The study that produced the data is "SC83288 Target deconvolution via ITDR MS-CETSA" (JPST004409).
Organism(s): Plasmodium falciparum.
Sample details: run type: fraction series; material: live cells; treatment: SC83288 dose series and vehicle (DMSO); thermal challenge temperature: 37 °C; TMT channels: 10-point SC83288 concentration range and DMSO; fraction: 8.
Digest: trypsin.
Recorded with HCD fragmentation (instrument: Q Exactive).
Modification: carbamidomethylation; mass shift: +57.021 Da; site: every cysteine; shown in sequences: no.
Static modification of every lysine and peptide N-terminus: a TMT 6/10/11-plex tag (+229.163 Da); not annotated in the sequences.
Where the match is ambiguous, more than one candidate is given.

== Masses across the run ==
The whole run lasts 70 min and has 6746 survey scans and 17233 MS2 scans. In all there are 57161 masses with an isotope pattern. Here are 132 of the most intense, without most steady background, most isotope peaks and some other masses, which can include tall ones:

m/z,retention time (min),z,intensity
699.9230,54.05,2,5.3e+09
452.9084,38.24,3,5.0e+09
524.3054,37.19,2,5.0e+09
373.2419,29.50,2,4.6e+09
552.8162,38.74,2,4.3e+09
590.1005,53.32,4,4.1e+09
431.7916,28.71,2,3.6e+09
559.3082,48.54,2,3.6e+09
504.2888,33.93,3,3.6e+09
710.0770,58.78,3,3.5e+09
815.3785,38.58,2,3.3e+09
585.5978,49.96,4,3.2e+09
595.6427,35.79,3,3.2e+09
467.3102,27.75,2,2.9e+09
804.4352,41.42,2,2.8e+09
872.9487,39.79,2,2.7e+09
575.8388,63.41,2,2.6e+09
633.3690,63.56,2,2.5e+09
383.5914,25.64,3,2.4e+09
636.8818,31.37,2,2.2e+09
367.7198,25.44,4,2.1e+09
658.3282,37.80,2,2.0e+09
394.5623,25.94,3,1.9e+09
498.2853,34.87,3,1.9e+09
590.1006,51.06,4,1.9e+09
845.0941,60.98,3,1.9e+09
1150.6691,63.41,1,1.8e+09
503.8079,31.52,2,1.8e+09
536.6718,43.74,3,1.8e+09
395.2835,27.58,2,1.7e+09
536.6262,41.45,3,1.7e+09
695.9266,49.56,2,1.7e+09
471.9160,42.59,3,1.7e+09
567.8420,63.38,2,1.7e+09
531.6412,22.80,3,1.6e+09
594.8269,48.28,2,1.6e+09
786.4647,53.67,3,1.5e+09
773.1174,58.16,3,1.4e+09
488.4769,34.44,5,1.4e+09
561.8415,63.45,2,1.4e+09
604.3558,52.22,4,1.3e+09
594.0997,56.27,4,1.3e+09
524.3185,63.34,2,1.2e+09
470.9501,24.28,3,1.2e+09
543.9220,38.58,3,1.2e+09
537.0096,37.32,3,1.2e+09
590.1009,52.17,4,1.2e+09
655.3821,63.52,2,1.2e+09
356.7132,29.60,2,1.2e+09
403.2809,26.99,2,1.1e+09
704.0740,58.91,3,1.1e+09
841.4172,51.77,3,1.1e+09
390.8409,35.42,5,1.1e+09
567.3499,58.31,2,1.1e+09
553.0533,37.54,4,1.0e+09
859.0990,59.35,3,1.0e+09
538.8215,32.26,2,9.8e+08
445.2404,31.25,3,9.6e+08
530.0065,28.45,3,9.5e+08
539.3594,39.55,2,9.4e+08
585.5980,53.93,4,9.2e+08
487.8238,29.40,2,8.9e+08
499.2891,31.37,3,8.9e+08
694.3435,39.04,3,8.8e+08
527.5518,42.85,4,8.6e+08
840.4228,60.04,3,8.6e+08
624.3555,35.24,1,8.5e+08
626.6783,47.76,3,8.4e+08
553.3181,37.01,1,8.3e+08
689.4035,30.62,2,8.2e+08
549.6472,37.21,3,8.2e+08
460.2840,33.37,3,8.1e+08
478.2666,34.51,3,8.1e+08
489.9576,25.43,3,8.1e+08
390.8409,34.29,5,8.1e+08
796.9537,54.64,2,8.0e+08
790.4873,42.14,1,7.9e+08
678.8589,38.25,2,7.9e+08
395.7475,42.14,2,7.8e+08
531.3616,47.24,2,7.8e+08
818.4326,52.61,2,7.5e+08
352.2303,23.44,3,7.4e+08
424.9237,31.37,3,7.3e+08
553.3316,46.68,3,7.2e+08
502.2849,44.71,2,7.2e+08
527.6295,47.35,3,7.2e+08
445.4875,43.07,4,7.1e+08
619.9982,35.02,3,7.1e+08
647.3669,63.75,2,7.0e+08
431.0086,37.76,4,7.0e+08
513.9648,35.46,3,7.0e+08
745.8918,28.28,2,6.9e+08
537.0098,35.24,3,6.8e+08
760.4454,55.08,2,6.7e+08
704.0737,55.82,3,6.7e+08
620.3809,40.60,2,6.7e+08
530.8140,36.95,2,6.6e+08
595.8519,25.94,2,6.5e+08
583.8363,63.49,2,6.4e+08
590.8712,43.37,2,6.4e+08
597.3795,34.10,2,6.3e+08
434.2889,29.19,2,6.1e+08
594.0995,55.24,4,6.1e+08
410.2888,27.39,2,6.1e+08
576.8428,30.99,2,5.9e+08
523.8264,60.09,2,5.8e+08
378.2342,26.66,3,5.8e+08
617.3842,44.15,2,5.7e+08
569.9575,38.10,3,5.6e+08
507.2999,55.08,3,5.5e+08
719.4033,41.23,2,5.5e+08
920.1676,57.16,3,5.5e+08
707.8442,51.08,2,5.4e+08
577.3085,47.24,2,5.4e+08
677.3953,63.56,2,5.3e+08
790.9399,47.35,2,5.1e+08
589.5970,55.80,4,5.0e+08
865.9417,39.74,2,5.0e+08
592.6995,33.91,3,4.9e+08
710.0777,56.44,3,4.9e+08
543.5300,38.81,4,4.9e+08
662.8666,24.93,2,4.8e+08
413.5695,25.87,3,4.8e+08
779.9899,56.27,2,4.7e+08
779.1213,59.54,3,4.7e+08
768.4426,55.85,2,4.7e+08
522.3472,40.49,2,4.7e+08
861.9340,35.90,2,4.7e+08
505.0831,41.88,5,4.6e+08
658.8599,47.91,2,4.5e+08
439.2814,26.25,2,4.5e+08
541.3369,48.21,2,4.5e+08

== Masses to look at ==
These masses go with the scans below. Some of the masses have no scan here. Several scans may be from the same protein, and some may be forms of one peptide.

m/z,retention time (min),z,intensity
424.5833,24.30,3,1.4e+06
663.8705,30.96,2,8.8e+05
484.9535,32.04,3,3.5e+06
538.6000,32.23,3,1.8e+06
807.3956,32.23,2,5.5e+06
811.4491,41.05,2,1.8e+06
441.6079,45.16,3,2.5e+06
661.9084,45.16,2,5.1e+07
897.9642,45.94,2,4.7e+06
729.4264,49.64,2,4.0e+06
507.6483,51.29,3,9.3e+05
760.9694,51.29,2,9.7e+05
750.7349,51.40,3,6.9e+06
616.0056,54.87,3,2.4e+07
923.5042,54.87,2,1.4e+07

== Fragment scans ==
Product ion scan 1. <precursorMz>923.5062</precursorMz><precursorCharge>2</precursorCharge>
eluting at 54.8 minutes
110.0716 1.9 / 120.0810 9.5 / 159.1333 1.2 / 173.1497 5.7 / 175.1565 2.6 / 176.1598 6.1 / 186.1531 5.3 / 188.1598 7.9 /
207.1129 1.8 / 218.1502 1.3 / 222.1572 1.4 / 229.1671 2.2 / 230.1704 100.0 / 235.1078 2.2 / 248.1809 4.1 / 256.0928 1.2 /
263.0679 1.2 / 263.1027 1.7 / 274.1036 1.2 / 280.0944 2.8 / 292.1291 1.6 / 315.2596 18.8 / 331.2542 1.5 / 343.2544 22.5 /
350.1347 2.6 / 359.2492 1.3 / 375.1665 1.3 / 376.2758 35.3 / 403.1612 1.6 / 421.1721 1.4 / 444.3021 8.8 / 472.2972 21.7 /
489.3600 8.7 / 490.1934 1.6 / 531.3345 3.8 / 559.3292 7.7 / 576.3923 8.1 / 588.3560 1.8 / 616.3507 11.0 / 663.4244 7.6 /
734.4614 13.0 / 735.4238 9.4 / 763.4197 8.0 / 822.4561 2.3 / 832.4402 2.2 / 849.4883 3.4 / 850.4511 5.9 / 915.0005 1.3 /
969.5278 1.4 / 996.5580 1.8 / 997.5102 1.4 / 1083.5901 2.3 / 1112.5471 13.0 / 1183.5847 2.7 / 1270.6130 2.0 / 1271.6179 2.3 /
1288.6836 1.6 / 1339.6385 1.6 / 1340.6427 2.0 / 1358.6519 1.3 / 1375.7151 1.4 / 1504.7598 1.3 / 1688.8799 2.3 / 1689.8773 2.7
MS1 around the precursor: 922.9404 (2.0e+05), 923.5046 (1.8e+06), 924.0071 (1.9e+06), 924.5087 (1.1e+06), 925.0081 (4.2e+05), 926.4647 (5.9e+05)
Assignment: LESGFSFDASSIK
P(correct): 0.99
Marked peaks:
110.0716 1.9 "none" / 120.0810 9.5 "imm F" / 159.1333 1.2 "none" / 173.1497 5.7 "none" / 175.1565 2.6 "none" / 176.1598 6.1 "none" / 186.1531 5.3 "none" / 188.1598 7.9 "none" /
207.1129 1.8 "int(FS-CO)" / 218.1502 1.3 "none" / 222.1572 1.4 "none" / 229.1671 2.2 "none" / 230.1704 100.0 "intact tag" / 235.1078 2.2 "int(FS)" / 248.1809 4.1 "none" / 256.0928 1.2 "int(ESG-H2O)" /
263.0679 1.2 "none" / 263.1027 1.7 "int(FD)" / 274.1036 1.2 "int(ESG)" / 280.0944 2.8 "none" / 292.1291 1.6 "int(SGF)" / 315.2596 18.8 "a1+" / 331.2542 1.5 "none" / 343.2544 22.5 "b1+" /
350.1347 2.6 "int(SFD)" / 359.2492 1.3 "y1-NH3+" / 375.1665 1.3 "none" / 376.2758 35.3 "y1+" / 403.1612 1.6 "none" / 421.1721 1.4 "int(ESGF)" / 444.3021 8.8 "a2+" / 472.2972 21.7 "b2+" /
489.3600 8.7 "y2+" / 490.1934 1.6 "none" / 531.3345 3.8 "a3+" / 559.3292 7.7 "b3+" / 576.3923 8.1 "y3+" / 588.3560 1.8 "a4+" / 616.3507 11.0 "b4+" / 663.4244 7.6 "y4+" /
734.4614 13.0 "y5+" / 735.4238 9.4 "a5+" / 763.4197 8.0 "b5+" / 822.4561 2.3 "a6+" / 832.4402 2.2 "b6-H2O+" / 849.4883 3.4 "y6+" / 850.4511 5.9 "b6+" / 915.0005 1.3 "none" /
969.5278 1.4 "none" / 996.5580 1.8 "y7+" / 997.5102 1.4 "none" / 1083.5901 2.3 "y8+" / 1112.5471 13.0 "b8+" / 1183.5847 2.7 "b9+" / 1270.6130 2.0 "b10+" / 1271.6179 2.3 "b10+ 13C" /
1288.6836 1.6 "none" / 1339.6385 1.6 "b11-H2O+" / 1340.6427 2.0 "b11-H2O+ 13C" / 1358.6519 1.3 "none" / 1375.7151 1.4 "none" / 1504.7598 1.3 "none" / 1688.8799 2.3 "none" / 1689.8773 2.7 "none"

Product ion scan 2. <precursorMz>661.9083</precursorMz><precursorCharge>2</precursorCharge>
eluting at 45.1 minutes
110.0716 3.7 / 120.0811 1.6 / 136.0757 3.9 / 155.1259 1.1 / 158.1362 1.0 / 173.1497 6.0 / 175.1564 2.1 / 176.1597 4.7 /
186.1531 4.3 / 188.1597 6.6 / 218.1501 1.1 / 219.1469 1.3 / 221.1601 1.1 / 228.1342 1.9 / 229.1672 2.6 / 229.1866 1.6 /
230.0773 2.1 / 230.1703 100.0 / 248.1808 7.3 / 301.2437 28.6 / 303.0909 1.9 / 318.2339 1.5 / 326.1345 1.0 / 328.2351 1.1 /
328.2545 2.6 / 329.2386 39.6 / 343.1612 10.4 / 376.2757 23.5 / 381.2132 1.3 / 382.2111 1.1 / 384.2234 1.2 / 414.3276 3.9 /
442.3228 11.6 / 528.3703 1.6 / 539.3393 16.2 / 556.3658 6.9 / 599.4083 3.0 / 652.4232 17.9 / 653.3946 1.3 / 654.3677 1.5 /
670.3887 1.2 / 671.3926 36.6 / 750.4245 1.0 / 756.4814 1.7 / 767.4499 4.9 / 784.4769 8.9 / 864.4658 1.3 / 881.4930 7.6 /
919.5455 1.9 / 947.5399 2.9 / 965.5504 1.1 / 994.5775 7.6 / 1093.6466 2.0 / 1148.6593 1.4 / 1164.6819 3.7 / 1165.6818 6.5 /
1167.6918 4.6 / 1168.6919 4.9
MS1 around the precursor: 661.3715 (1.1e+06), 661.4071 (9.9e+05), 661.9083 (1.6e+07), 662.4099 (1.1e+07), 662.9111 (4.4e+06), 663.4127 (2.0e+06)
Assignment: VINDLYK
P(correct): 0.99
Marked peaks:
110.0716 3.7 "none" / 120.0811 1.6 "none" / 136.0757 3.9 "imm Y" / 155.1259 1.1 "none" / 158.1362 1.0 "none" / 173.1497 6.0 "none" / 175.1564 2.1 "none" / 176.1597 4.7 "none" /
186.1531 4.3 "none" / 188.1597 6.6 "none" / 218.1501 1.1 "none" / 219.1469 1.3 "none" / 221.1601 1.1 "none" / 228.1342 1.9 "int(IN)" / 229.1672 2.6 "none" / 229.1866 1.6 "none" /
230.0773 2.1 "int(ND)" / 230.1703 100.0 "intact tag" / 248.1808 7.3 "none" / 301.2437 28.6 "a1+" / 303.0909 1.9 "none" / 318.2339 1.5 "none" / 326.1345 1.0 "none" / 328.2351 1.1 "none" /
328.2545 2.6 "none" / 329.2386 39.6 "b1+" / 343.1612 10.4 "int(IND)" / 376.2757 23.5 "y1+" / 381.2132 1.3 "none" / 382.2111 1.1 "none" / 384.2234 1.2 "none" / 414.3276 3.9 "a2+" /
442.3228 11.6 "b2+" / 528.3703 1.6 "a3+" / 539.3393 16.2 "y2+" / 556.3658 6.9 "b3+" / 599.4083 3.0 "none" / 652.4232 17.9 "y3+" / 653.3946 1.3 "p-NH3++" / 654.3677 1.5 "b4-NH3+" /
670.3887 1.2 "none" / 671.3926 36.6 "b4+" / 750.4245 1.0 "y4-NH3+" / 756.4814 1.7 "a5+" / 767.4499 4.9 "y4+" / 784.4769 8.9 "b5+" / 864.4658 1.3 "y5-NH3+" / 881.4930 7.6 "y5+" /
919.5455 1.9 "a6+" / 947.5399 2.9 "b6+" / 965.5504 1.1 "none" / 994.5775 7.6 "y6+" / 1093.6466 2.0 "none" / 1148.6593 1.4 "none" / 1164.6819 3.7 "none" / 1165.6818 6.5 "none" /
1167.6918 4.6 "none" / 1168.6919 4.9 "none"

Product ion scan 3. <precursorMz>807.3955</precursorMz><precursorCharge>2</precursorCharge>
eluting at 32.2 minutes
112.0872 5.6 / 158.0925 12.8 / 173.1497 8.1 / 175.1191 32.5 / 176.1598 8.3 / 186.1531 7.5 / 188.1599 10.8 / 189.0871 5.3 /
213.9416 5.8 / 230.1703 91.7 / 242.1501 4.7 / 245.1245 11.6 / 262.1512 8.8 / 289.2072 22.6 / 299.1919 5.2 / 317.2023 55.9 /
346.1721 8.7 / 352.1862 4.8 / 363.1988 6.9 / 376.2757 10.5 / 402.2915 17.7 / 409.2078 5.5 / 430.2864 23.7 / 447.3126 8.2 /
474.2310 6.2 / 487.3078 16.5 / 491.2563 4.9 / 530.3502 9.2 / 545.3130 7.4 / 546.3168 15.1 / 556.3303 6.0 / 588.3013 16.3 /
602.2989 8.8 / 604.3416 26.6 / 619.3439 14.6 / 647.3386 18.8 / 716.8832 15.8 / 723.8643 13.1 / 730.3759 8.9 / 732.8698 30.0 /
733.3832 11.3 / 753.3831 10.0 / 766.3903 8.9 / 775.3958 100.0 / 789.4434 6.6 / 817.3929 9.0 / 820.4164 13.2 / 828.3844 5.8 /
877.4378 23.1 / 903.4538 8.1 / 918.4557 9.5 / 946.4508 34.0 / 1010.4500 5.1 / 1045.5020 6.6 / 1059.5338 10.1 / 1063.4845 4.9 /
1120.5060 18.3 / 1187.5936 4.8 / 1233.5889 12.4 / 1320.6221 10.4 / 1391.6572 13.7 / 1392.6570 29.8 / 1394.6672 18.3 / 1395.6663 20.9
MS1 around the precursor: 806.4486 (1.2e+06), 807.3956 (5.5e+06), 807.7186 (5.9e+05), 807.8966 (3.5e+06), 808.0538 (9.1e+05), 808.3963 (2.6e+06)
Assignment: SLGCM[Oxidation]SELQTSR
P(correct): 0.99
Marked peaks:
112.0872 5.6 "imm R-NH3" / 158.0925 12.8 "y1-NH3+" / 173.1497 8.1 "none" / 175.1191 32.5 "y1+" / 176.1598 8.3 "none" / 186.1531 7.5 "none" / 188.1599 10.8 "none" / 189.0871 5.3 "none" /
213.9416 5.8 "none" / 230.1703 91.7 "intact tag" / 242.1501 4.7 "none" / 245.1245 11.6 "y2-NH3+" / 262.1512 8.8 "y2+" / 289.2072 22.6 "a1+" / 299.1919 5.2 "none" / 317.2023 55.9 "b1+" /
346.1721 8.7 "y3-NH3+" / 352.1862 4.8 "none" / 363.1988 6.9 "y3+" / 376.2757 10.5 "none" / 402.2915 17.7 "a2+" / 409.2078 5.5 "none" / 430.2864 23.7 "b2+" / 447.3126 8.2 "none" /
474.2310 6.2 "y4-NH3+" / 487.3078 16.5 "b3+" / 491.2563 4.9 "y4+" / 530.3502 9.2 "none" / 545.3130 7.4 "none" / 546.3168 15.1 "none" / 556.3303 6.0 "none" / 588.3013 16.3 "none" /
602.2989 8.8 "none" / 604.3416 26.6 "y5+" / 619.3439 14.6 "a4+" / 647.3386 18.8 "b4+" / 716.8832 15.8 "none" / 723.8643 13.1 "none" / 730.3759 8.9 "b5-CH4SO+" / 732.8698 30.0 "none" /
733.3832 11.3 "y6+" / 753.3831 10.0 "none" / 766.3903 8.9 "none" / 775.3958 100.0 "p-CH4SO++" / 789.4434 6.6 "none" / 817.3929 9.0 "none" / 820.4164 13.2 "y7+" / 828.3844 5.8 "none" /
877.4378 23.1 "none" / 903.4538 8.1 "y8-CH4SO+" / 918.4557 9.5 "none" / 946.4508 34.0 "b7-CH4SO+" / 1010.4500 5.1 "b7+" / 1045.5020 6.6 "none" / 1059.5338 10.1 "b8-CH4SO+" / 1063.4845 4.9 "y9-CH4SO+" /
1120.5060 18.3 "y10-CH4SO+" / 1187.5936 4.8 "b9-CH4SO+" / 1233.5889 12.4 "b9-H2O+" / 1320.6221 10.4 "none" / 1391.6572 13.7 "none" / 1392.6570 29.8 "none" / 1394.6672 18.3 "none" / 1395.6663 20.9 "none"

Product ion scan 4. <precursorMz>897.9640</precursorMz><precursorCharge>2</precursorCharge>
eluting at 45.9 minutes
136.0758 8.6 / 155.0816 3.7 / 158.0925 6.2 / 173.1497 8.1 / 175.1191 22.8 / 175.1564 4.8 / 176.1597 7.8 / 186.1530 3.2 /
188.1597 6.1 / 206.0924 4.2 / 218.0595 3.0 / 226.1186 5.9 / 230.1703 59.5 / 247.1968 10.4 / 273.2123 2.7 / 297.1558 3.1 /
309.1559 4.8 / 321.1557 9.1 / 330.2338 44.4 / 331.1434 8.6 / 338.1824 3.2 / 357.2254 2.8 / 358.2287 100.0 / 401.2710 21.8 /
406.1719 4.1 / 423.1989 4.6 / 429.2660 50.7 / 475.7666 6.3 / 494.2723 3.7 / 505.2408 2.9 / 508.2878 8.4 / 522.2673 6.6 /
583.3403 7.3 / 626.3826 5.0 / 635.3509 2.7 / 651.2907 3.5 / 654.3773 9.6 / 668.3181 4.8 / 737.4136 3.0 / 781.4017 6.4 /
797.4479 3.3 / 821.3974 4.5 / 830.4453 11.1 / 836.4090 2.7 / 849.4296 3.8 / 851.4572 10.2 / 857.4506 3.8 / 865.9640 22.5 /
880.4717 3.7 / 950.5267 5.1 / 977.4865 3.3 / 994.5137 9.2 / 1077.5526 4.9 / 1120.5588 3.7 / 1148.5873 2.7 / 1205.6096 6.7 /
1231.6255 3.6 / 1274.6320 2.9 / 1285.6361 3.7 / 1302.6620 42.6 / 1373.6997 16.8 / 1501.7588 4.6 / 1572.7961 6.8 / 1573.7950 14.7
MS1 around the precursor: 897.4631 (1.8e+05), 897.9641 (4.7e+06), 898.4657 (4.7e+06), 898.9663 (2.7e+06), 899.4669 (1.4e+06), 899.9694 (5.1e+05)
Assignment: QAPGAM[Oxidation]NVLCGLYR
P(correct): 0.99
Marked peaks:
136.0758 8.6 "imm Y" / 155.0816 3.7 "int(PG)" / 158.0925 6.2 "y1-NH3+" / 173.1497 8.1 "none" / 175.1191 22.8 "y1+" / 175.1564 4.8 "none" / 176.1597 7.8 "none" / 186.1530 3.2 "none" /
188.1597 6.1 "none" / 206.0924 4.2 "none" / 218.0595 3.0 "int(CG)" / 226.1186 5.9 "int(APG)" / 230.1703 59.5 "intact tag" / 247.1968 10.4 "none" / 273.2123 2.7 "none" / 297.1558 3.1 "int(APGA)" /
309.1559 4.8 "none" / 321.1557 9.1 "y2-NH3+" / 330.2338 44.4 "a1+" / 331.1434 8.6 "int(LCG)" / 338.1824 3.2 "y2+" / 357.2254 2.8 "none" / 358.2287 100.0 "b1+" / 401.2710 21.8 "a2+" /
406.1719 4.1 "none" / 423.1989 4.6 "none" / 429.2660 50.7 "b2+" / 475.7666 6.3 "none" / 494.2723 3.7 "none" / 505.2408 2.9 "none" / 508.2878 8.4 "y4+" / 522.2673 6.6 "none" /
583.3403 7.3 "b4+" / 626.3826 5.0 "a5+" / 635.3509 2.7 "none" / 651.2907 3.5 "y5-NH3+" / 654.3773 9.6 "b5+" / 668.3181 4.8 "y5+" / 737.4136 3.0 "b6-CH4SO+" / 781.4017 6.4 "y6+" /
797.4479 3.3 "none" / 821.3974 4.5 "none" / 830.4453 11.1 "none" / 836.4090 2.7 "none" / 849.4296 3.8 "none" / 851.4572 10.2 "b7-CH4SO+" / 857.4506 3.8 "none" / 865.9640 22.5 "p-CH4SO++" /
880.4717 3.7 "y7+" / 950.5267 5.1 "b8-CH4SO+" / 977.4865 3.3 "y8-NH3+" / 994.5137 9.2 "y8+" / 1077.5526 4.9 "y9-CH4SO+" / 1120.5588 3.7 "none" / 1148.5873 2.7 "y10-CH4SO+" / 1205.6096 6.7 "y11-CH4SO+" /
1231.6255 3.6 "none" / 1274.6320 2.9 "none" / 1285.6361 3.7 "none" / 1302.6620 42.6 "y12-CH4SO+" / 1373.6997 16.8 "y13-CH4SO+" / 1501.7588 4.6 "none" / 1572.7961 6.8 "none" / 1573.7950 14.7 "none"

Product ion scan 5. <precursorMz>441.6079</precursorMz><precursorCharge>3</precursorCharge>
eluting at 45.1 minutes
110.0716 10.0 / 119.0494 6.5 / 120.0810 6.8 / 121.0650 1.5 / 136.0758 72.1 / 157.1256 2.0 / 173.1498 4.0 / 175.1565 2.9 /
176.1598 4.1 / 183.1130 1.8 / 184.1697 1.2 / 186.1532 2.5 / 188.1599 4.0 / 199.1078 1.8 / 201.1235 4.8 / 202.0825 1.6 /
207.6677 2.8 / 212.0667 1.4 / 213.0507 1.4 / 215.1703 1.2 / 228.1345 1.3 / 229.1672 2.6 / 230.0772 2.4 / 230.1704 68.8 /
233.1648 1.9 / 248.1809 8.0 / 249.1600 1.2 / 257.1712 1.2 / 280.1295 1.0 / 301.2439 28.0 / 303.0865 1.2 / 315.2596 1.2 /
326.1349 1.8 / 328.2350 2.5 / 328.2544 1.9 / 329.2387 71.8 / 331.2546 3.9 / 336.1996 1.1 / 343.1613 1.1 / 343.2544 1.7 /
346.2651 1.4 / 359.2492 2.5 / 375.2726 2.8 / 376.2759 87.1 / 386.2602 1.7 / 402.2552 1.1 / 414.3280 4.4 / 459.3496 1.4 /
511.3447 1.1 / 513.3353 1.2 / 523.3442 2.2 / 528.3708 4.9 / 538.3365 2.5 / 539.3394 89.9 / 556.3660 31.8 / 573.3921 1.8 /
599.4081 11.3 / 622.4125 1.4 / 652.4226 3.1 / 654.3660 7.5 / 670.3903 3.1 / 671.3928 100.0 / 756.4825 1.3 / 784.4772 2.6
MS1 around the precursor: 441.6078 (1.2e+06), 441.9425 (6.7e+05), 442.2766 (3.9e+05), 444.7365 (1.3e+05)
The same neutral mass as scan 2, in a different charge state and at about the same time. The peaks in common include scan 2's b1+, b3+, b4+, b5+, y1+, y2+ and y3+.
Assignment: VINDLYK
P(correct): 0.95
Marked peaks:
110.0716 10.0 "none" / 119.0494 6.5 "none" / 120.0810 6.8 "none" / 121.0650 1.5 "none" / 136.0758 72.1 "imm Y" / 157.1256 2.0 "none" / 173.1498 4.0 "none" / 175.1565 2.9 "none" /
176.1598 4.1 "none" / 183.1130 1.8 "none" / 184.1697 1.2 "none" / 186.1532 2.5 "none" / 188.1599 4.0 "none" / 199.1078 1.8 "none" / 201.1235 4.8 "none" / 202.0825 1.6 "int(ND-CO)" /
207.6677 2.8 "none" / 212.0667 1.4 "none" / 213.0507 1.4 "none" / 215.1703 1.2 "none" / 228.1345 1.3 "int(IN)" / 229.1672 2.6 "none" / 230.0772 2.4 "int(ND)" / 230.1704 68.8 "intact tag" /
233.1648 1.9 "none" / 248.1809 8.0 "none" / 249.1600 1.2 "none" / 257.1712 1.2 "none" / 280.1295 1.0 "none" / 301.2439 28.0 "a1+" / 303.0865 1.2 "none" / 315.2596 1.2 "none" /
326.1349 1.8 "none" / 328.2350 2.5 "none" / 328.2544 1.9 "none" / 329.2387 71.8 "b1+" / 331.2546 3.9 "none" / 336.1996 1.1 "none" / 343.1613 1.1 "int(IND)" / 343.2544 1.7 "none" /
346.2651 1.4 "none" / 359.2492 2.5 "y1-NH3+" / 375.2726 2.8 "none" / 376.2759 87.1 "y1+" / 386.2602 1.7 "none" / 402.2552 1.1 "none" / 414.3280 4.4 "a2+" / 459.3496 1.4 "none" /
511.3447 1.1 "none" / 513.3353 1.2 "none" / 523.3442 2.2 "none" / 528.3708 4.9 "a3+" / 538.3365 2.5 "none" / 539.3394 89.9 "y2+" / 556.3660 31.8 "b3+" / 573.3921 1.8 "none" /
599.4081 11.3 "none" / 622.4125 1.4 "none" / 652.4226 3.1 "y3+" / 654.3660 7.5 "b4-NH3+" / 670.3903 3.1 "none" / 671.3928 100.0 "b4+" / 756.4825 1.3 "a5+" / 784.4772 2.6 "b5+"

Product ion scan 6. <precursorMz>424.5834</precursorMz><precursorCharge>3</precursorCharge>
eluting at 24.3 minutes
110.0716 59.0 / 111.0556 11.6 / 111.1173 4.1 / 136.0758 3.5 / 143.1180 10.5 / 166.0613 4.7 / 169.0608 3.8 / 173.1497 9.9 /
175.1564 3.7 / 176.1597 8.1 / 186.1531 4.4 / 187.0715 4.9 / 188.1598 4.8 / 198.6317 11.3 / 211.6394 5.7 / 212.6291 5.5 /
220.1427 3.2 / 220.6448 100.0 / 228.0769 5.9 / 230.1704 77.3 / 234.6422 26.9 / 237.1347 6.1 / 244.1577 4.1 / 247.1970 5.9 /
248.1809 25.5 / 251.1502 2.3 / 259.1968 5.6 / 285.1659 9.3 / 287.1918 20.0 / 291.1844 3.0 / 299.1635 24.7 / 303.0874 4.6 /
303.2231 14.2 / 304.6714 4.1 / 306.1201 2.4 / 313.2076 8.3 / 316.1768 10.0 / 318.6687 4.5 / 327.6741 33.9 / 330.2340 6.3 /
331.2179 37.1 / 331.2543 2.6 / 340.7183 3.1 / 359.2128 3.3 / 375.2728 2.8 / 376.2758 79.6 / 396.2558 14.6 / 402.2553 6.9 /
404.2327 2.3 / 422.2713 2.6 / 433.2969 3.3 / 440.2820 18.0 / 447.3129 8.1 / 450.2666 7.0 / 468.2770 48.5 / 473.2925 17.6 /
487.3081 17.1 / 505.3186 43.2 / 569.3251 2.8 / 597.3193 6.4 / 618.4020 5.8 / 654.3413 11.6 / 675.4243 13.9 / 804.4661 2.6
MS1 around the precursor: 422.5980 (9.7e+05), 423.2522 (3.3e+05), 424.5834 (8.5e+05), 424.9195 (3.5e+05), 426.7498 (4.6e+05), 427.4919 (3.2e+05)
Assignment: THEGLEK
P(correct): 0.99
Marked peaks:
110.0716 59.0 "imm H" / 111.0556 11.6 "none" / 111.1173 4.1 "none" / 136.0758 3.5 "none" / 143.1180 10.5 "none" / 166.0613 4.7 "none" / 169.0608 3.8 "int(EG-H2O)" / 173.1497 9.9 "none" /
175.1564 3.7 "none" / 176.1597 8.1 "none" / 186.1531 4.4 "none" / 187.0715 4.9 "int(EG)" / 188.1598 4.8 "none" / 198.6317 11.3 "none" / 211.6394 5.7 "none" / 212.6291 5.5 "none" /
220.1427 3.2 "none" / 220.6448 100.0 "none" / 228.0769 5.9 "none" / 230.1704 77.3 "intact tag" / 234.6422 26.9 "b2++" / 237.1347 6.1 "none" / 244.1577 4.1 "y2-H2O++" / 247.1970 5.9 "none" /
248.1809 25.5 "none" / 251.1502 2.3 "none" / 259.1968 5.6 "none" / 285.1659 9.3 "none" / 287.1918 20.0 "none" / 291.1844 3.0 "none" / 299.1635 24.7 "b3++" / 303.0874 4.6 "none" /
303.2231 14.2 "a1+" / 304.6714 4.1 "none" / 306.1201 2.4 "none" / 313.2076 8.3 "none" / 316.1768 10.0 "none" / 318.6687 4.5 "b4-H2O++" / 327.6741 33.9 "b4++" / 330.2340 6.3 "none" /
331.2179 37.1 "b1+" / 331.2543 2.6 "none" / 340.7183 3.1 "none" / 359.2128 3.3 "none" / 375.2728 2.8 "none" / 376.2758 79.6 "y1+" / 396.2558 14.6 "none" / 402.2553 6.9 "none" /
404.2327 2.3 "none" / 422.2713 2.6 "none" / 433.2969 3.3 "none" / 440.2820 18.0 "a2+" / 447.3129 8.1 "none" / 450.2666 7.0 "b2-H2O+" / 468.2770 48.5 "b2+" / 473.2925 17.6 "none" /
487.3081 17.1 "y2-H2O+" / 505.3186 43.2 "y2+" / 569.3251 2.8 "a3+" / 597.3193 6.4 "b3+" / 618.4020 5.8 "y3+" / 654.3413 11.6 "b4+" / 675.4243 13.9 "y4+" / 804.4661 2.6 "y5+"

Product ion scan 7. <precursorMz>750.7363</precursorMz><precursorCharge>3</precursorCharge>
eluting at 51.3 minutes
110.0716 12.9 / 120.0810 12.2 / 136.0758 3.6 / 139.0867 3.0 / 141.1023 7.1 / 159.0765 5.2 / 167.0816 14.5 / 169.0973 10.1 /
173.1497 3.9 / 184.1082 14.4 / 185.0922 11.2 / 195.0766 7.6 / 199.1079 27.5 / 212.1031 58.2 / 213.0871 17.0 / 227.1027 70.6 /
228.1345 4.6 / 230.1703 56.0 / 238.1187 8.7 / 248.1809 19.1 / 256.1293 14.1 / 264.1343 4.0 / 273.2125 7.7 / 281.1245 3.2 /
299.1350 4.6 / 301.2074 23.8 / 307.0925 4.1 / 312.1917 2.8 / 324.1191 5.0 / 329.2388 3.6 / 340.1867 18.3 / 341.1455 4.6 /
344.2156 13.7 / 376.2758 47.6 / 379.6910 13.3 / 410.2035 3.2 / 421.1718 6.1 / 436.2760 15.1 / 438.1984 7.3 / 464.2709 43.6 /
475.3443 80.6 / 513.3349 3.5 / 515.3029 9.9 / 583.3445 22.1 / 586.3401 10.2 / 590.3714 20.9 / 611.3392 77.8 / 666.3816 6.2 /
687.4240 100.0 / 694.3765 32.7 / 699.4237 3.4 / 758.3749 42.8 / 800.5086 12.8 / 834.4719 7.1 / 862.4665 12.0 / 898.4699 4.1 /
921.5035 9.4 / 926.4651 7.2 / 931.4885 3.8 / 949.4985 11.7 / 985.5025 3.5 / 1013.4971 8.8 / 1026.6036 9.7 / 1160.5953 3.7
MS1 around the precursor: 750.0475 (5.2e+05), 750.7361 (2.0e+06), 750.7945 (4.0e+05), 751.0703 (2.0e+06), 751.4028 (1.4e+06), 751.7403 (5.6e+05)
Assignment: AYFM[Oxidation]PASPNPELPDVK
P(correct): 0.99
Marked peaks:
110.0716 12.9 "none" / 120.0810 12.2 "imm F" / 136.0758 3.6 "imm Y" / 139.0867 3.0 "none" / 141.1023 7.1 "int(PA-CO)" / 159.0765 5.2 "int(AS)" / 167.0816 14.5 "int(SP-H2O)" / 169.0973 10.1 "int(PA)" /
173.1497 3.9 "none" / 184.1082 14.4 "int(PN-CO)" / 185.0922 11.2 "int(SP)" / 195.0766 7.6 "none" / 199.1079 27.5 "int(PE-CO)" / 212.1031 58.2 "int(PN)" / 213.0871 17.0 "int(PD)" / 227.1027 70.6 "int(PE)" /
228.1345 4.6 "none" / 230.1703 56.0 "intact tag" / 238.1187 8.7 "int(PAS-H2O)" / 248.1809 19.1 "none" / 256.1293 14.1 "int(PAS)" / 264.1343 4.0 "none" / 273.2125 7.7 "a1+" / 281.1245 3.2 "int(SPN-H2O)" /
299.1350 4.6 "int(SPN)" / 301.2074 23.8 "b1+" / 307.0925 4.1 "none" / 312.1917 2.8 "none" / 324.1191 5.0 "none" / 329.2388 3.6 "none" / 340.1867 18.3 "int(PEL)" / 341.1455 4.6 "int(NPE)" /
344.2156 13.7 "y4++" / 376.2758 47.6 "y1+" / 379.6910 13.3 "none" / 410.2035 3.2 "none" / 421.1718 6.1 "none" / 436.2760 15.1 "a2+" / 438.1984 7.3 "int(PNPE)" / 464.2709 43.6 "b2+" /
475.3443 80.6 "y2+" / 513.3349 3.5 "none" / 515.3029 9.9 "none" / 583.3445 22.1 "a3+" / 586.3401 10.2 "none" / 590.3714 20.9 "y3+" / 611.3392 77.8 "b3+" / 666.3816 6.2 "none" /
687.4240 100.0 "y4+" / 694.3765 32.7 "b4-CH4SO+" / 699.4237 3.4 "none" / 758.3749 42.8 "b4+" / 800.5086 12.8 "y5+" / 834.4719 7.1 "none" / 862.4665 12.0 "b6-CH4SO+" / 898.4699 4.1 "a6+" /
921.5035 9.4 "none" / 926.4651 7.2 "b6+" / 931.4885 3.8 "none" / 949.4985 11.7 "b7-CH4SO+" / 985.5025 3.5 "a7+" / 1013.4971 8.8 "b7+" / 1026.6036 9.7 "y7+" / 1160.5953 3.7 "b9-CH4SO+"

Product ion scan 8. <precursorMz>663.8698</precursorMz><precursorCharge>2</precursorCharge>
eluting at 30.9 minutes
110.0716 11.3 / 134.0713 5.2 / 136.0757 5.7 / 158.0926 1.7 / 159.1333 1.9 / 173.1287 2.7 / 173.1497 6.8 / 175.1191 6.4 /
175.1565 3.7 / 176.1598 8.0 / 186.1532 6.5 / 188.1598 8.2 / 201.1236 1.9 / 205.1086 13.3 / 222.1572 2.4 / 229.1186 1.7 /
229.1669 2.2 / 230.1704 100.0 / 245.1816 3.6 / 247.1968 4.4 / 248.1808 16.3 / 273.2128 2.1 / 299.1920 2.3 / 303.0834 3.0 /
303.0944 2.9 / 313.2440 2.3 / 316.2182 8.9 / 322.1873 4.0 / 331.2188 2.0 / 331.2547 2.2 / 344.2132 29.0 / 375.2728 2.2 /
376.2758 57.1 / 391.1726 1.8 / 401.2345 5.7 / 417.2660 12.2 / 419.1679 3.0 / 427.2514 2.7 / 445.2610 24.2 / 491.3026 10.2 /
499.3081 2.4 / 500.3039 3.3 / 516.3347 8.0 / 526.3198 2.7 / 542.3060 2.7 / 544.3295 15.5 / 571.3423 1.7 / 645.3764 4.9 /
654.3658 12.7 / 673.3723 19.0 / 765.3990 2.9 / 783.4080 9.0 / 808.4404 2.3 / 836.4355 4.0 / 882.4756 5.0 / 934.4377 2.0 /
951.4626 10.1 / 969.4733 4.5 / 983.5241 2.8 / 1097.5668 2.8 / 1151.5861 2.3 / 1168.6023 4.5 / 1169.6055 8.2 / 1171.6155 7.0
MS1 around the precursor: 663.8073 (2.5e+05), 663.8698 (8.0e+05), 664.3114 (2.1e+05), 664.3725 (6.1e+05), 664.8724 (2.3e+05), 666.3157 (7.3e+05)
Assignment: NTVEYDK
P(correct): 0.85
Marked peaks:
110.0716 11.3 "none" / 134.0713 5.2 "none" / 136.0757 5.7 "imm Y" / 158.0926 1.7 "none" / 159.1333 1.9 "none" / 173.1287 2.7 "int(TV-CO)" / 173.1497 6.8 "none" / 175.1191 6.4 "none" /
175.1565 3.7 "none" / 176.1598 8.0 "none" / 186.1532 6.5 "none" / 188.1598 8.2 "none" / 201.1236 1.9 "int(TV)" / 205.1086 13.3 "none" / 222.1572 2.4 "none" / 229.1186 1.7 "int(VE)" /
229.1669 2.2 "none" / 230.1704 100.0 "intact tag" / 245.1816 3.6 "none" / 247.1968 4.4 "none" / 248.1808 16.3 "none" / 273.2128 2.1 "none" / 299.1920 2.3 "none" / 303.0834 3.0 "none" /
303.0944 2.9 "none" / 313.2440 2.3 "none" / 316.2182 8.9 "a1+" / 322.1873 4.0 "none" / 331.2188 2.0 "none" / 331.2547 2.2 "none" / 344.2132 29.0 "b1+" / 375.2728 2.2 "none" /
376.2758 57.1 "y1+" / 391.1726 1.8 "none" / 401.2345 5.7 "none" / 417.2660 12.2 "a2+" / 419.1679 3.0 "none" / 427.2514 2.7 "b2-H2O+" / 445.2610 24.2 "b2+" / 491.3026 10.2 "y2+" /
499.3081 2.4 "none" / 500.3039 3.3 "none" / 516.3347 8.0 "a3+" / 526.3198 2.7 "b3-H2O+" / 542.3060 2.7 "none" / 544.3295 15.5 "b3+" / 571.3423 1.7 "none" / 645.3764 4.9 "a4+" /
654.3658 12.7 "y3+" / 673.3723 19.0 "b4+" / 765.3990 2.9 "y4-H2O+" / 783.4080 9.0 "y4+" / 808.4404 2.3 "a5+" / 836.4355 4.0 "b5+" / 882.4756 5.0 "y5+" / 934.4377 2.0 "b6-NH3+" /
951.4626 10.1 "b6+" / 969.4733 4.5 "none" / 983.5241 2.8 "y6+" / 1097.5668 2.8 "none" / 1151.5861 2.3 "none" / 1168.6023 4.5 "none" / 1169.6055 8.2 "none" / 1171.6155 7.0 "none"

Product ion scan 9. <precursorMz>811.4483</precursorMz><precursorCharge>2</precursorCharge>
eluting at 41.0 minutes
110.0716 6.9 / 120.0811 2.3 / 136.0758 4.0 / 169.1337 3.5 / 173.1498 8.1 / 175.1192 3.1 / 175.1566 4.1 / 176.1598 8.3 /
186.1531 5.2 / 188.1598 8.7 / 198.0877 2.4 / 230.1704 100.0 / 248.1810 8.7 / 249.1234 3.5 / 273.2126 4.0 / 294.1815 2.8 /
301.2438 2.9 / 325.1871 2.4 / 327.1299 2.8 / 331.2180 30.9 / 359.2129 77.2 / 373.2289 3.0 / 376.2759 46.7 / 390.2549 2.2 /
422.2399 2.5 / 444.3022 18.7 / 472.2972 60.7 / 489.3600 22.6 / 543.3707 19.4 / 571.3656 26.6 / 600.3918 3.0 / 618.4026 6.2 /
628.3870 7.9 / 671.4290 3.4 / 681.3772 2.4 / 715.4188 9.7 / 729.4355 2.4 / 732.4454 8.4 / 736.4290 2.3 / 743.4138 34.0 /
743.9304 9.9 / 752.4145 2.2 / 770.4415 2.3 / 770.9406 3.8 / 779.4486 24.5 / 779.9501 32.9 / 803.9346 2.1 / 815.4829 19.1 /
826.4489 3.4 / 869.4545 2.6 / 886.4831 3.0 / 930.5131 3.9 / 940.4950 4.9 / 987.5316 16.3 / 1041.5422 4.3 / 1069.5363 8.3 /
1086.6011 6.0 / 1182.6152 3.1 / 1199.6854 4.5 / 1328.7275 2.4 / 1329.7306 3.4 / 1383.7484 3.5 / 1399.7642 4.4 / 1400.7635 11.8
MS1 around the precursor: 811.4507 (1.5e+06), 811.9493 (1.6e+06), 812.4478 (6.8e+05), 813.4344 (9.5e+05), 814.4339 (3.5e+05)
Assignment: ELVGDM[Oxidation]NELK
P(correct): 0.99
Marked peaks:
110.0716 6.9 "none" / 120.0811 2.3 "none" / 136.0758 4.0 "none" / 169.1337 3.5 "none" / 173.1498 8.1 "none" / 175.1192 3.1 "none" / 175.1566 4.1 "none" / 176.1598 8.3 "none" /
186.1531 5.2 "none" / 188.1598 8.7 "none" / 198.0877 2.4 "none" / 230.1704 100.0 "intact tag" / 248.1810 8.7 "none" / 249.1234 3.5 "none" / 273.2126 4.0 "none" / 294.1815 2.8 "none" /
301.2438 2.9 "none" / 325.1871 2.4 "none" / 327.1299 2.8 "none" / 331.2180 30.9 "a1+" / 359.2129 77.2 "b1+" / 373.2289 3.0 "none" / 376.2759 46.7 "y1+" / 390.2549 2.2 "none" /
422.2399 2.5 "none" / 444.3022 18.7 "a2+" / 472.2972 60.7 "b2+" / 489.3600 22.6 "y2+" / 543.3707 19.4 "a3+" / 571.3656 26.6 "b3+" / 600.3918 3.0 "y3-H2O+" / 618.4026 6.2 "y3+" /
628.3870 7.9 "b4+" / 671.4290 3.4 "none" / 681.3772 2.4 "none" / 715.4188 9.7 "y4-NH3+" / 729.4355 2.4 "none" / 732.4454 8.4 "y4+" / 736.4290 2.3 "none" / 743.4138 34.0 "b5+" /
743.9304 9.9 "none" / 752.4145 2.2 "none" / 770.4415 2.3 "none" / 770.9406 3.8 "none" / 779.4486 24.5 "p-CH4SO++" / 779.9501 32.9 "p-CH4SO++ 13C" / 803.9346 2.1 "none" / 815.4829 19.1 "y5-CH4SO+" /
826.4489 3.4 "b6-CH4SO+" / 869.4545 2.6 "none" / 886.4831 3.0 "none" / 930.5131 3.9 "y6-CH4SO+" / 940.4950 4.9 "b7-CH4SO+" / 987.5316 16.3 "y7-CH4SO+" / 1041.5422 4.3 "none" / 1069.5363 8.3 "b8-CH4SO+" /
1086.6011 6.0 "y8-CH4SO+" / 1182.6152 3.1 "b9-CH4SO+" / 1199.6854 4.5 "y9-CH4SO+" / 1328.7275 2.4 "none" / 1329.7306 3.4 "none" / 1383.7484 3.5 "none" / 1399.7642 4.4 "none" / 1400.7635 11.8 "none"

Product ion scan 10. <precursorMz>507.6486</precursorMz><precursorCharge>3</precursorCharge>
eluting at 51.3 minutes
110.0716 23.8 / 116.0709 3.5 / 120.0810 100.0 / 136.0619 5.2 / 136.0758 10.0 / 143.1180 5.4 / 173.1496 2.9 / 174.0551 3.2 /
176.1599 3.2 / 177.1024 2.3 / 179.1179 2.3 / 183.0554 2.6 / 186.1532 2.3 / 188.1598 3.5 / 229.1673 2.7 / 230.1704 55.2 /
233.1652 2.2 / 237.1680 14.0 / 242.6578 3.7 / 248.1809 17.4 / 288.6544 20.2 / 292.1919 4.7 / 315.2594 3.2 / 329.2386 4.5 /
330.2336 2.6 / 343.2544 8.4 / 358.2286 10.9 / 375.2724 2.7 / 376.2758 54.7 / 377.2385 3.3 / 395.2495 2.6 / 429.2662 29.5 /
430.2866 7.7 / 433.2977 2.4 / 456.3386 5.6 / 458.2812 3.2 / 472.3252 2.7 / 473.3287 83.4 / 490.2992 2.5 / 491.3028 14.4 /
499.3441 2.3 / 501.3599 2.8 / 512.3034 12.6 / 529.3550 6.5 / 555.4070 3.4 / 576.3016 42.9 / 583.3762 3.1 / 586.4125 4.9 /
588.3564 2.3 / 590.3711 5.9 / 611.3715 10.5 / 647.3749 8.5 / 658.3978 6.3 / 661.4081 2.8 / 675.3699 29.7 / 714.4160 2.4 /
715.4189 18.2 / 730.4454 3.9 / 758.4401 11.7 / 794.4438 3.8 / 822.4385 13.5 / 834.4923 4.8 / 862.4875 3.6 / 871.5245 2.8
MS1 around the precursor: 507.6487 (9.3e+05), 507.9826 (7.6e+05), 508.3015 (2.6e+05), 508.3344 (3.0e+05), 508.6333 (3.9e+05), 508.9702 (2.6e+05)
Assignment: QAM[Oxidation]VFLLPK
P(correct): 0.99
Marked peaks:
110.0716 23.8 "none" / 116.0709 3.5 "none" / 120.0810 100.0 "imm F" / 136.0619 5.2 "none" / 136.0758 10.0 "none" / 143.1180 5.4 "none" / 173.1496 2.9 "none" / 174.0551 3.2 "none" /
176.1599 3.2 "none" / 177.1024 2.3 "none" / 179.1179 2.3 "none" / 183.0554 2.6 "none" / 186.1532 2.3 "none" / 188.1598 3.5 "none" / 229.1673 2.7 "none" / 230.1704 55.2 "intact tag" /
233.1652 2.2 "none" / 237.1680 14.0 "y2++" / 242.6578 3.7 "none" / 248.1809 17.4 "none" / 288.6544 20.2 "none" / 292.1919 4.7 "none" / 315.2594 3.2 "none" / 329.2386 4.5 "none" /
330.2336 2.6 "a1+" / 343.2544 8.4 "none" / 358.2286 10.9 "b1+" / 375.2724 2.7 "none" / 376.2758 54.7 "y1+" / 377.2385 3.3 "none" / 395.2495 2.6 "none" / 429.2662 29.5 "b2+" /
430.2866 7.7 "none" / 433.2977 2.4 "none" / 456.3386 5.6 "none" / 458.2812 3.2 "none" / 472.3252 2.7 "none" / 473.3287 83.4 "y2+" / 490.2992 2.5 "none" / 491.3028 14.4 "none" /
499.3441 2.3 "none" / 501.3599 2.8 "none" / 512.3034 12.6 "b3-CH4SO+" / 529.3550 6.5 "none" / 555.4070 3.4 "none" / 576.3016 42.9 "b3+" / 583.3762 3.1 "none" / 586.4125 4.9 "y3+" /
588.3564 2.3 "none" / 590.3711 5.9 "none" / 611.3715 10.5 "b4-CH4SO+" / 647.3749 8.5 "a4+" / 658.3978 6.3 "none" / 661.4081 2.8 "none" / 675.3699 29.7 "b4+" / 714.4160 2.4 "none" /
715.4189 18.2 "none" / 730.4454 3.9 "none" / 758.4401 11.7 "b5-CH4SO+" / 794.4438 3.8 "a5+" / 822.4385 13.5 "b5+" / 834.4923 4.8 "none" / 862.4875 3.6 "none" / 871.5245 2.8 "b6-CH4SO+"

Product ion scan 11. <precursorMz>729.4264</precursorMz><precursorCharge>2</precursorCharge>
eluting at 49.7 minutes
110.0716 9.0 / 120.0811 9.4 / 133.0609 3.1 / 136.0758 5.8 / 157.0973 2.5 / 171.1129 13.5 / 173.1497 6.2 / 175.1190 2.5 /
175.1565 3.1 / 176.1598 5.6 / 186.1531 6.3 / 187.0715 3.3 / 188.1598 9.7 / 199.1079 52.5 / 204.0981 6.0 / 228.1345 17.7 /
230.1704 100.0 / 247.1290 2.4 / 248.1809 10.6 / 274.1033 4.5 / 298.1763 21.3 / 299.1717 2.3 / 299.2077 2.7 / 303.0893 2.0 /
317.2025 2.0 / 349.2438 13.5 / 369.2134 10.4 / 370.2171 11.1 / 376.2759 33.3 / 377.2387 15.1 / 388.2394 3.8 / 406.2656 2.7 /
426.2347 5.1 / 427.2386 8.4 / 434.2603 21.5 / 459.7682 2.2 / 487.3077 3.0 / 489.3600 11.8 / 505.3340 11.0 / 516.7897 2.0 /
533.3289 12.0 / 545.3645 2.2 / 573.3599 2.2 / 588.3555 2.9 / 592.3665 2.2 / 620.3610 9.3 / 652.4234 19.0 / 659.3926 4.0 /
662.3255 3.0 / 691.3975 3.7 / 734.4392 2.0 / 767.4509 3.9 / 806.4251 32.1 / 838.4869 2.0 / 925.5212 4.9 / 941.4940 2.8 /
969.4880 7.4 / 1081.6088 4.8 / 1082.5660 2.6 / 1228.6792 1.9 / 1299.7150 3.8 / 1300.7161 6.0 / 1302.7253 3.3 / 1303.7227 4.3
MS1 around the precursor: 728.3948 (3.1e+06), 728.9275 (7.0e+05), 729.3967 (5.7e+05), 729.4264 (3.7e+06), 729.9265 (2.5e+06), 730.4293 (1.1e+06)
Assignment: FGVSADYLK
P(correct): 0.99
Marked peaks:
110.0716 9.0 "none" / 120.0811 9.4 "imm F" / 133.0609 3.1 "none" / 136.0758 5.8 "imm Y" / 157.0973 2.5 "none" / 171.1129 13.5 "none" / 173.1497 6.2 "none" / 175.1190 2.5 "none" /
175.1565 3.1 "none" / 176.1598 5.6 "none" / 186.1531 6.3 "none" / 187.0715 3.3 "none" / 188.1598 9.7 "none" / 199.1079 52.5 "none" / 204.0981 6.0 "none" / 228.1345 17.7 "none" /
230.1704 100.0 "intact tag" / 247.1290 2.4 "none" / 248.1809 10.6 "none" / 274.1033 4.5 "int(SAD)" / 298.1763 21.3 "none" / 299.1717 2.3 "none" / 299.2077 2.7 "none" / 303.0893 2.0 "none" /
317.2025 2.0 "none" / 349.2438 13.5 "a1+" / 369.2134 10.4 "none" / 370.2171 11.1 "none" / 376.2759 33.3 "y1+" / 377.2387 15.1 "b1+" / 388.2394 3.8 "none" / 406.2656 2.7 "a2+" /
426.2347 5.1 "none" / 427.2386 8.4 "none" / 434.2603 21.5 "b2+" / 459.7682 2.2 "none" / 487.3077 3.0 "none" / 489.3600 11.8 "y2+" / 505.3340 11.0 "a3+" / 516.7897 2.0 "none" /
533.3289 12.0 "b3+" / 545.3645 2.2 "none" / 573.3599 2.2 "none" / 588.3555 2.9 "none" / 592.3665 2.2 "a4+" / 620.3610 9.3 "b4+" / 652.4234 19.0 "y3+" / 659.3926 4.0 "none" /
662.3255 3.0 "none" / 691.3975 3.7 "b5+" / 734.4392 2.0 "none" / 767.4509 3.9 "y4+" / 806.4251 32.1 "b6+" / 838.4869 2.0 "y5+" / 925.5212 4.9 "y6+" / 941.4940 2.8 "a7+" /
969.4880 7.4 "b7+" / 1081.6088 4.8 "y8+" / 1082.5660 2.6 "b8+" / 1228.6792 1.9 "none" / 1299.7150 3.8 "none" / 1300.7161 6.0 "none" / 1302.7253 3.3 "none" / 1303.7227 4.3 "none"

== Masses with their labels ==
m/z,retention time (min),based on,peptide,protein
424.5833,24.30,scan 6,THEGLEK,"GC of Bos taurus, a contaminant"
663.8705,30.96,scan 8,NTVEYDK,KHDC4/BBP-like KH-domain type I domain-containing protein (Q8I403)
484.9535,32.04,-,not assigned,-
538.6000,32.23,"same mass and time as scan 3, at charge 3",SLGCM[Oxidation]SELQTSR,Probable ATP-dependent 6-phosphofructokinase (Q8I2Z8)
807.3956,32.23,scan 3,SLGCM[Oxidation]SELQTSR,Probable ATP-dependent 6-phosphofructokinase (Q8I2Z8)
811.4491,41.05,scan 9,ELVGDM[Oxidation]NELK,ORF 2
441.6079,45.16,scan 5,VINDLYK,ORF 2
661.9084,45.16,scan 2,VINDLYK,ORF 2
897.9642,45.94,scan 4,QAPGAM[Oxidation]NVLCGLYR,Probable ATP-dependent 6-phosphofructokinase (Q8I2Z8)
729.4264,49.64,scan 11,FGVSADYLK,Probable ATP-dependent 6-phosphofructokinase (Q8I2Z8)
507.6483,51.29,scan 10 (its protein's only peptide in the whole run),QAM[Oxidation]VFLLPK,"Importin subunit beta, putative (Q8IAY9) (rests on one peptide)"
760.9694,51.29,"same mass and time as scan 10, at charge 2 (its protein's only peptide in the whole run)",QAM[Oxidation]VFLLPK,"Importin subunit beta, putative (Q8IAY9) (rests on one peptide)"
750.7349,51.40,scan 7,AYFM[Oxidation]PASPNPELPDVK,"GC of Bos taurus, a contaminant"
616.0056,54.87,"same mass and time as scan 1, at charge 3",LESGFSFDASSIK,"Glutamine synthetase, putative (C0H551)"
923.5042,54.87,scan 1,LESGFSFDASSIK,"Glutamine synthetase, putative (C0H551)"

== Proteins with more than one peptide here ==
- Scans 2, 5 and 9: 2 peptides of ORF 2 protein (ORF 2, Q02602). These scans cover residues 397-406 and 739-745 of its 749 residues.
- Scans 3, 4 and 11: 3 peptides of Probable ATP-dependent 6-phosphofructokinase (PF3D7_0915400, Q8I2Z8). These scans cover residues 774-785, 861-874 and 1367-1375 of its 1418 residues.
- Scans 6 and 7: 2 peptides of Vitamin D-binding protein (GC, Q3MHN5, Bos taurus), a common contaminant. These scans cover residues 113-119 and 311-326 of its 474 residues.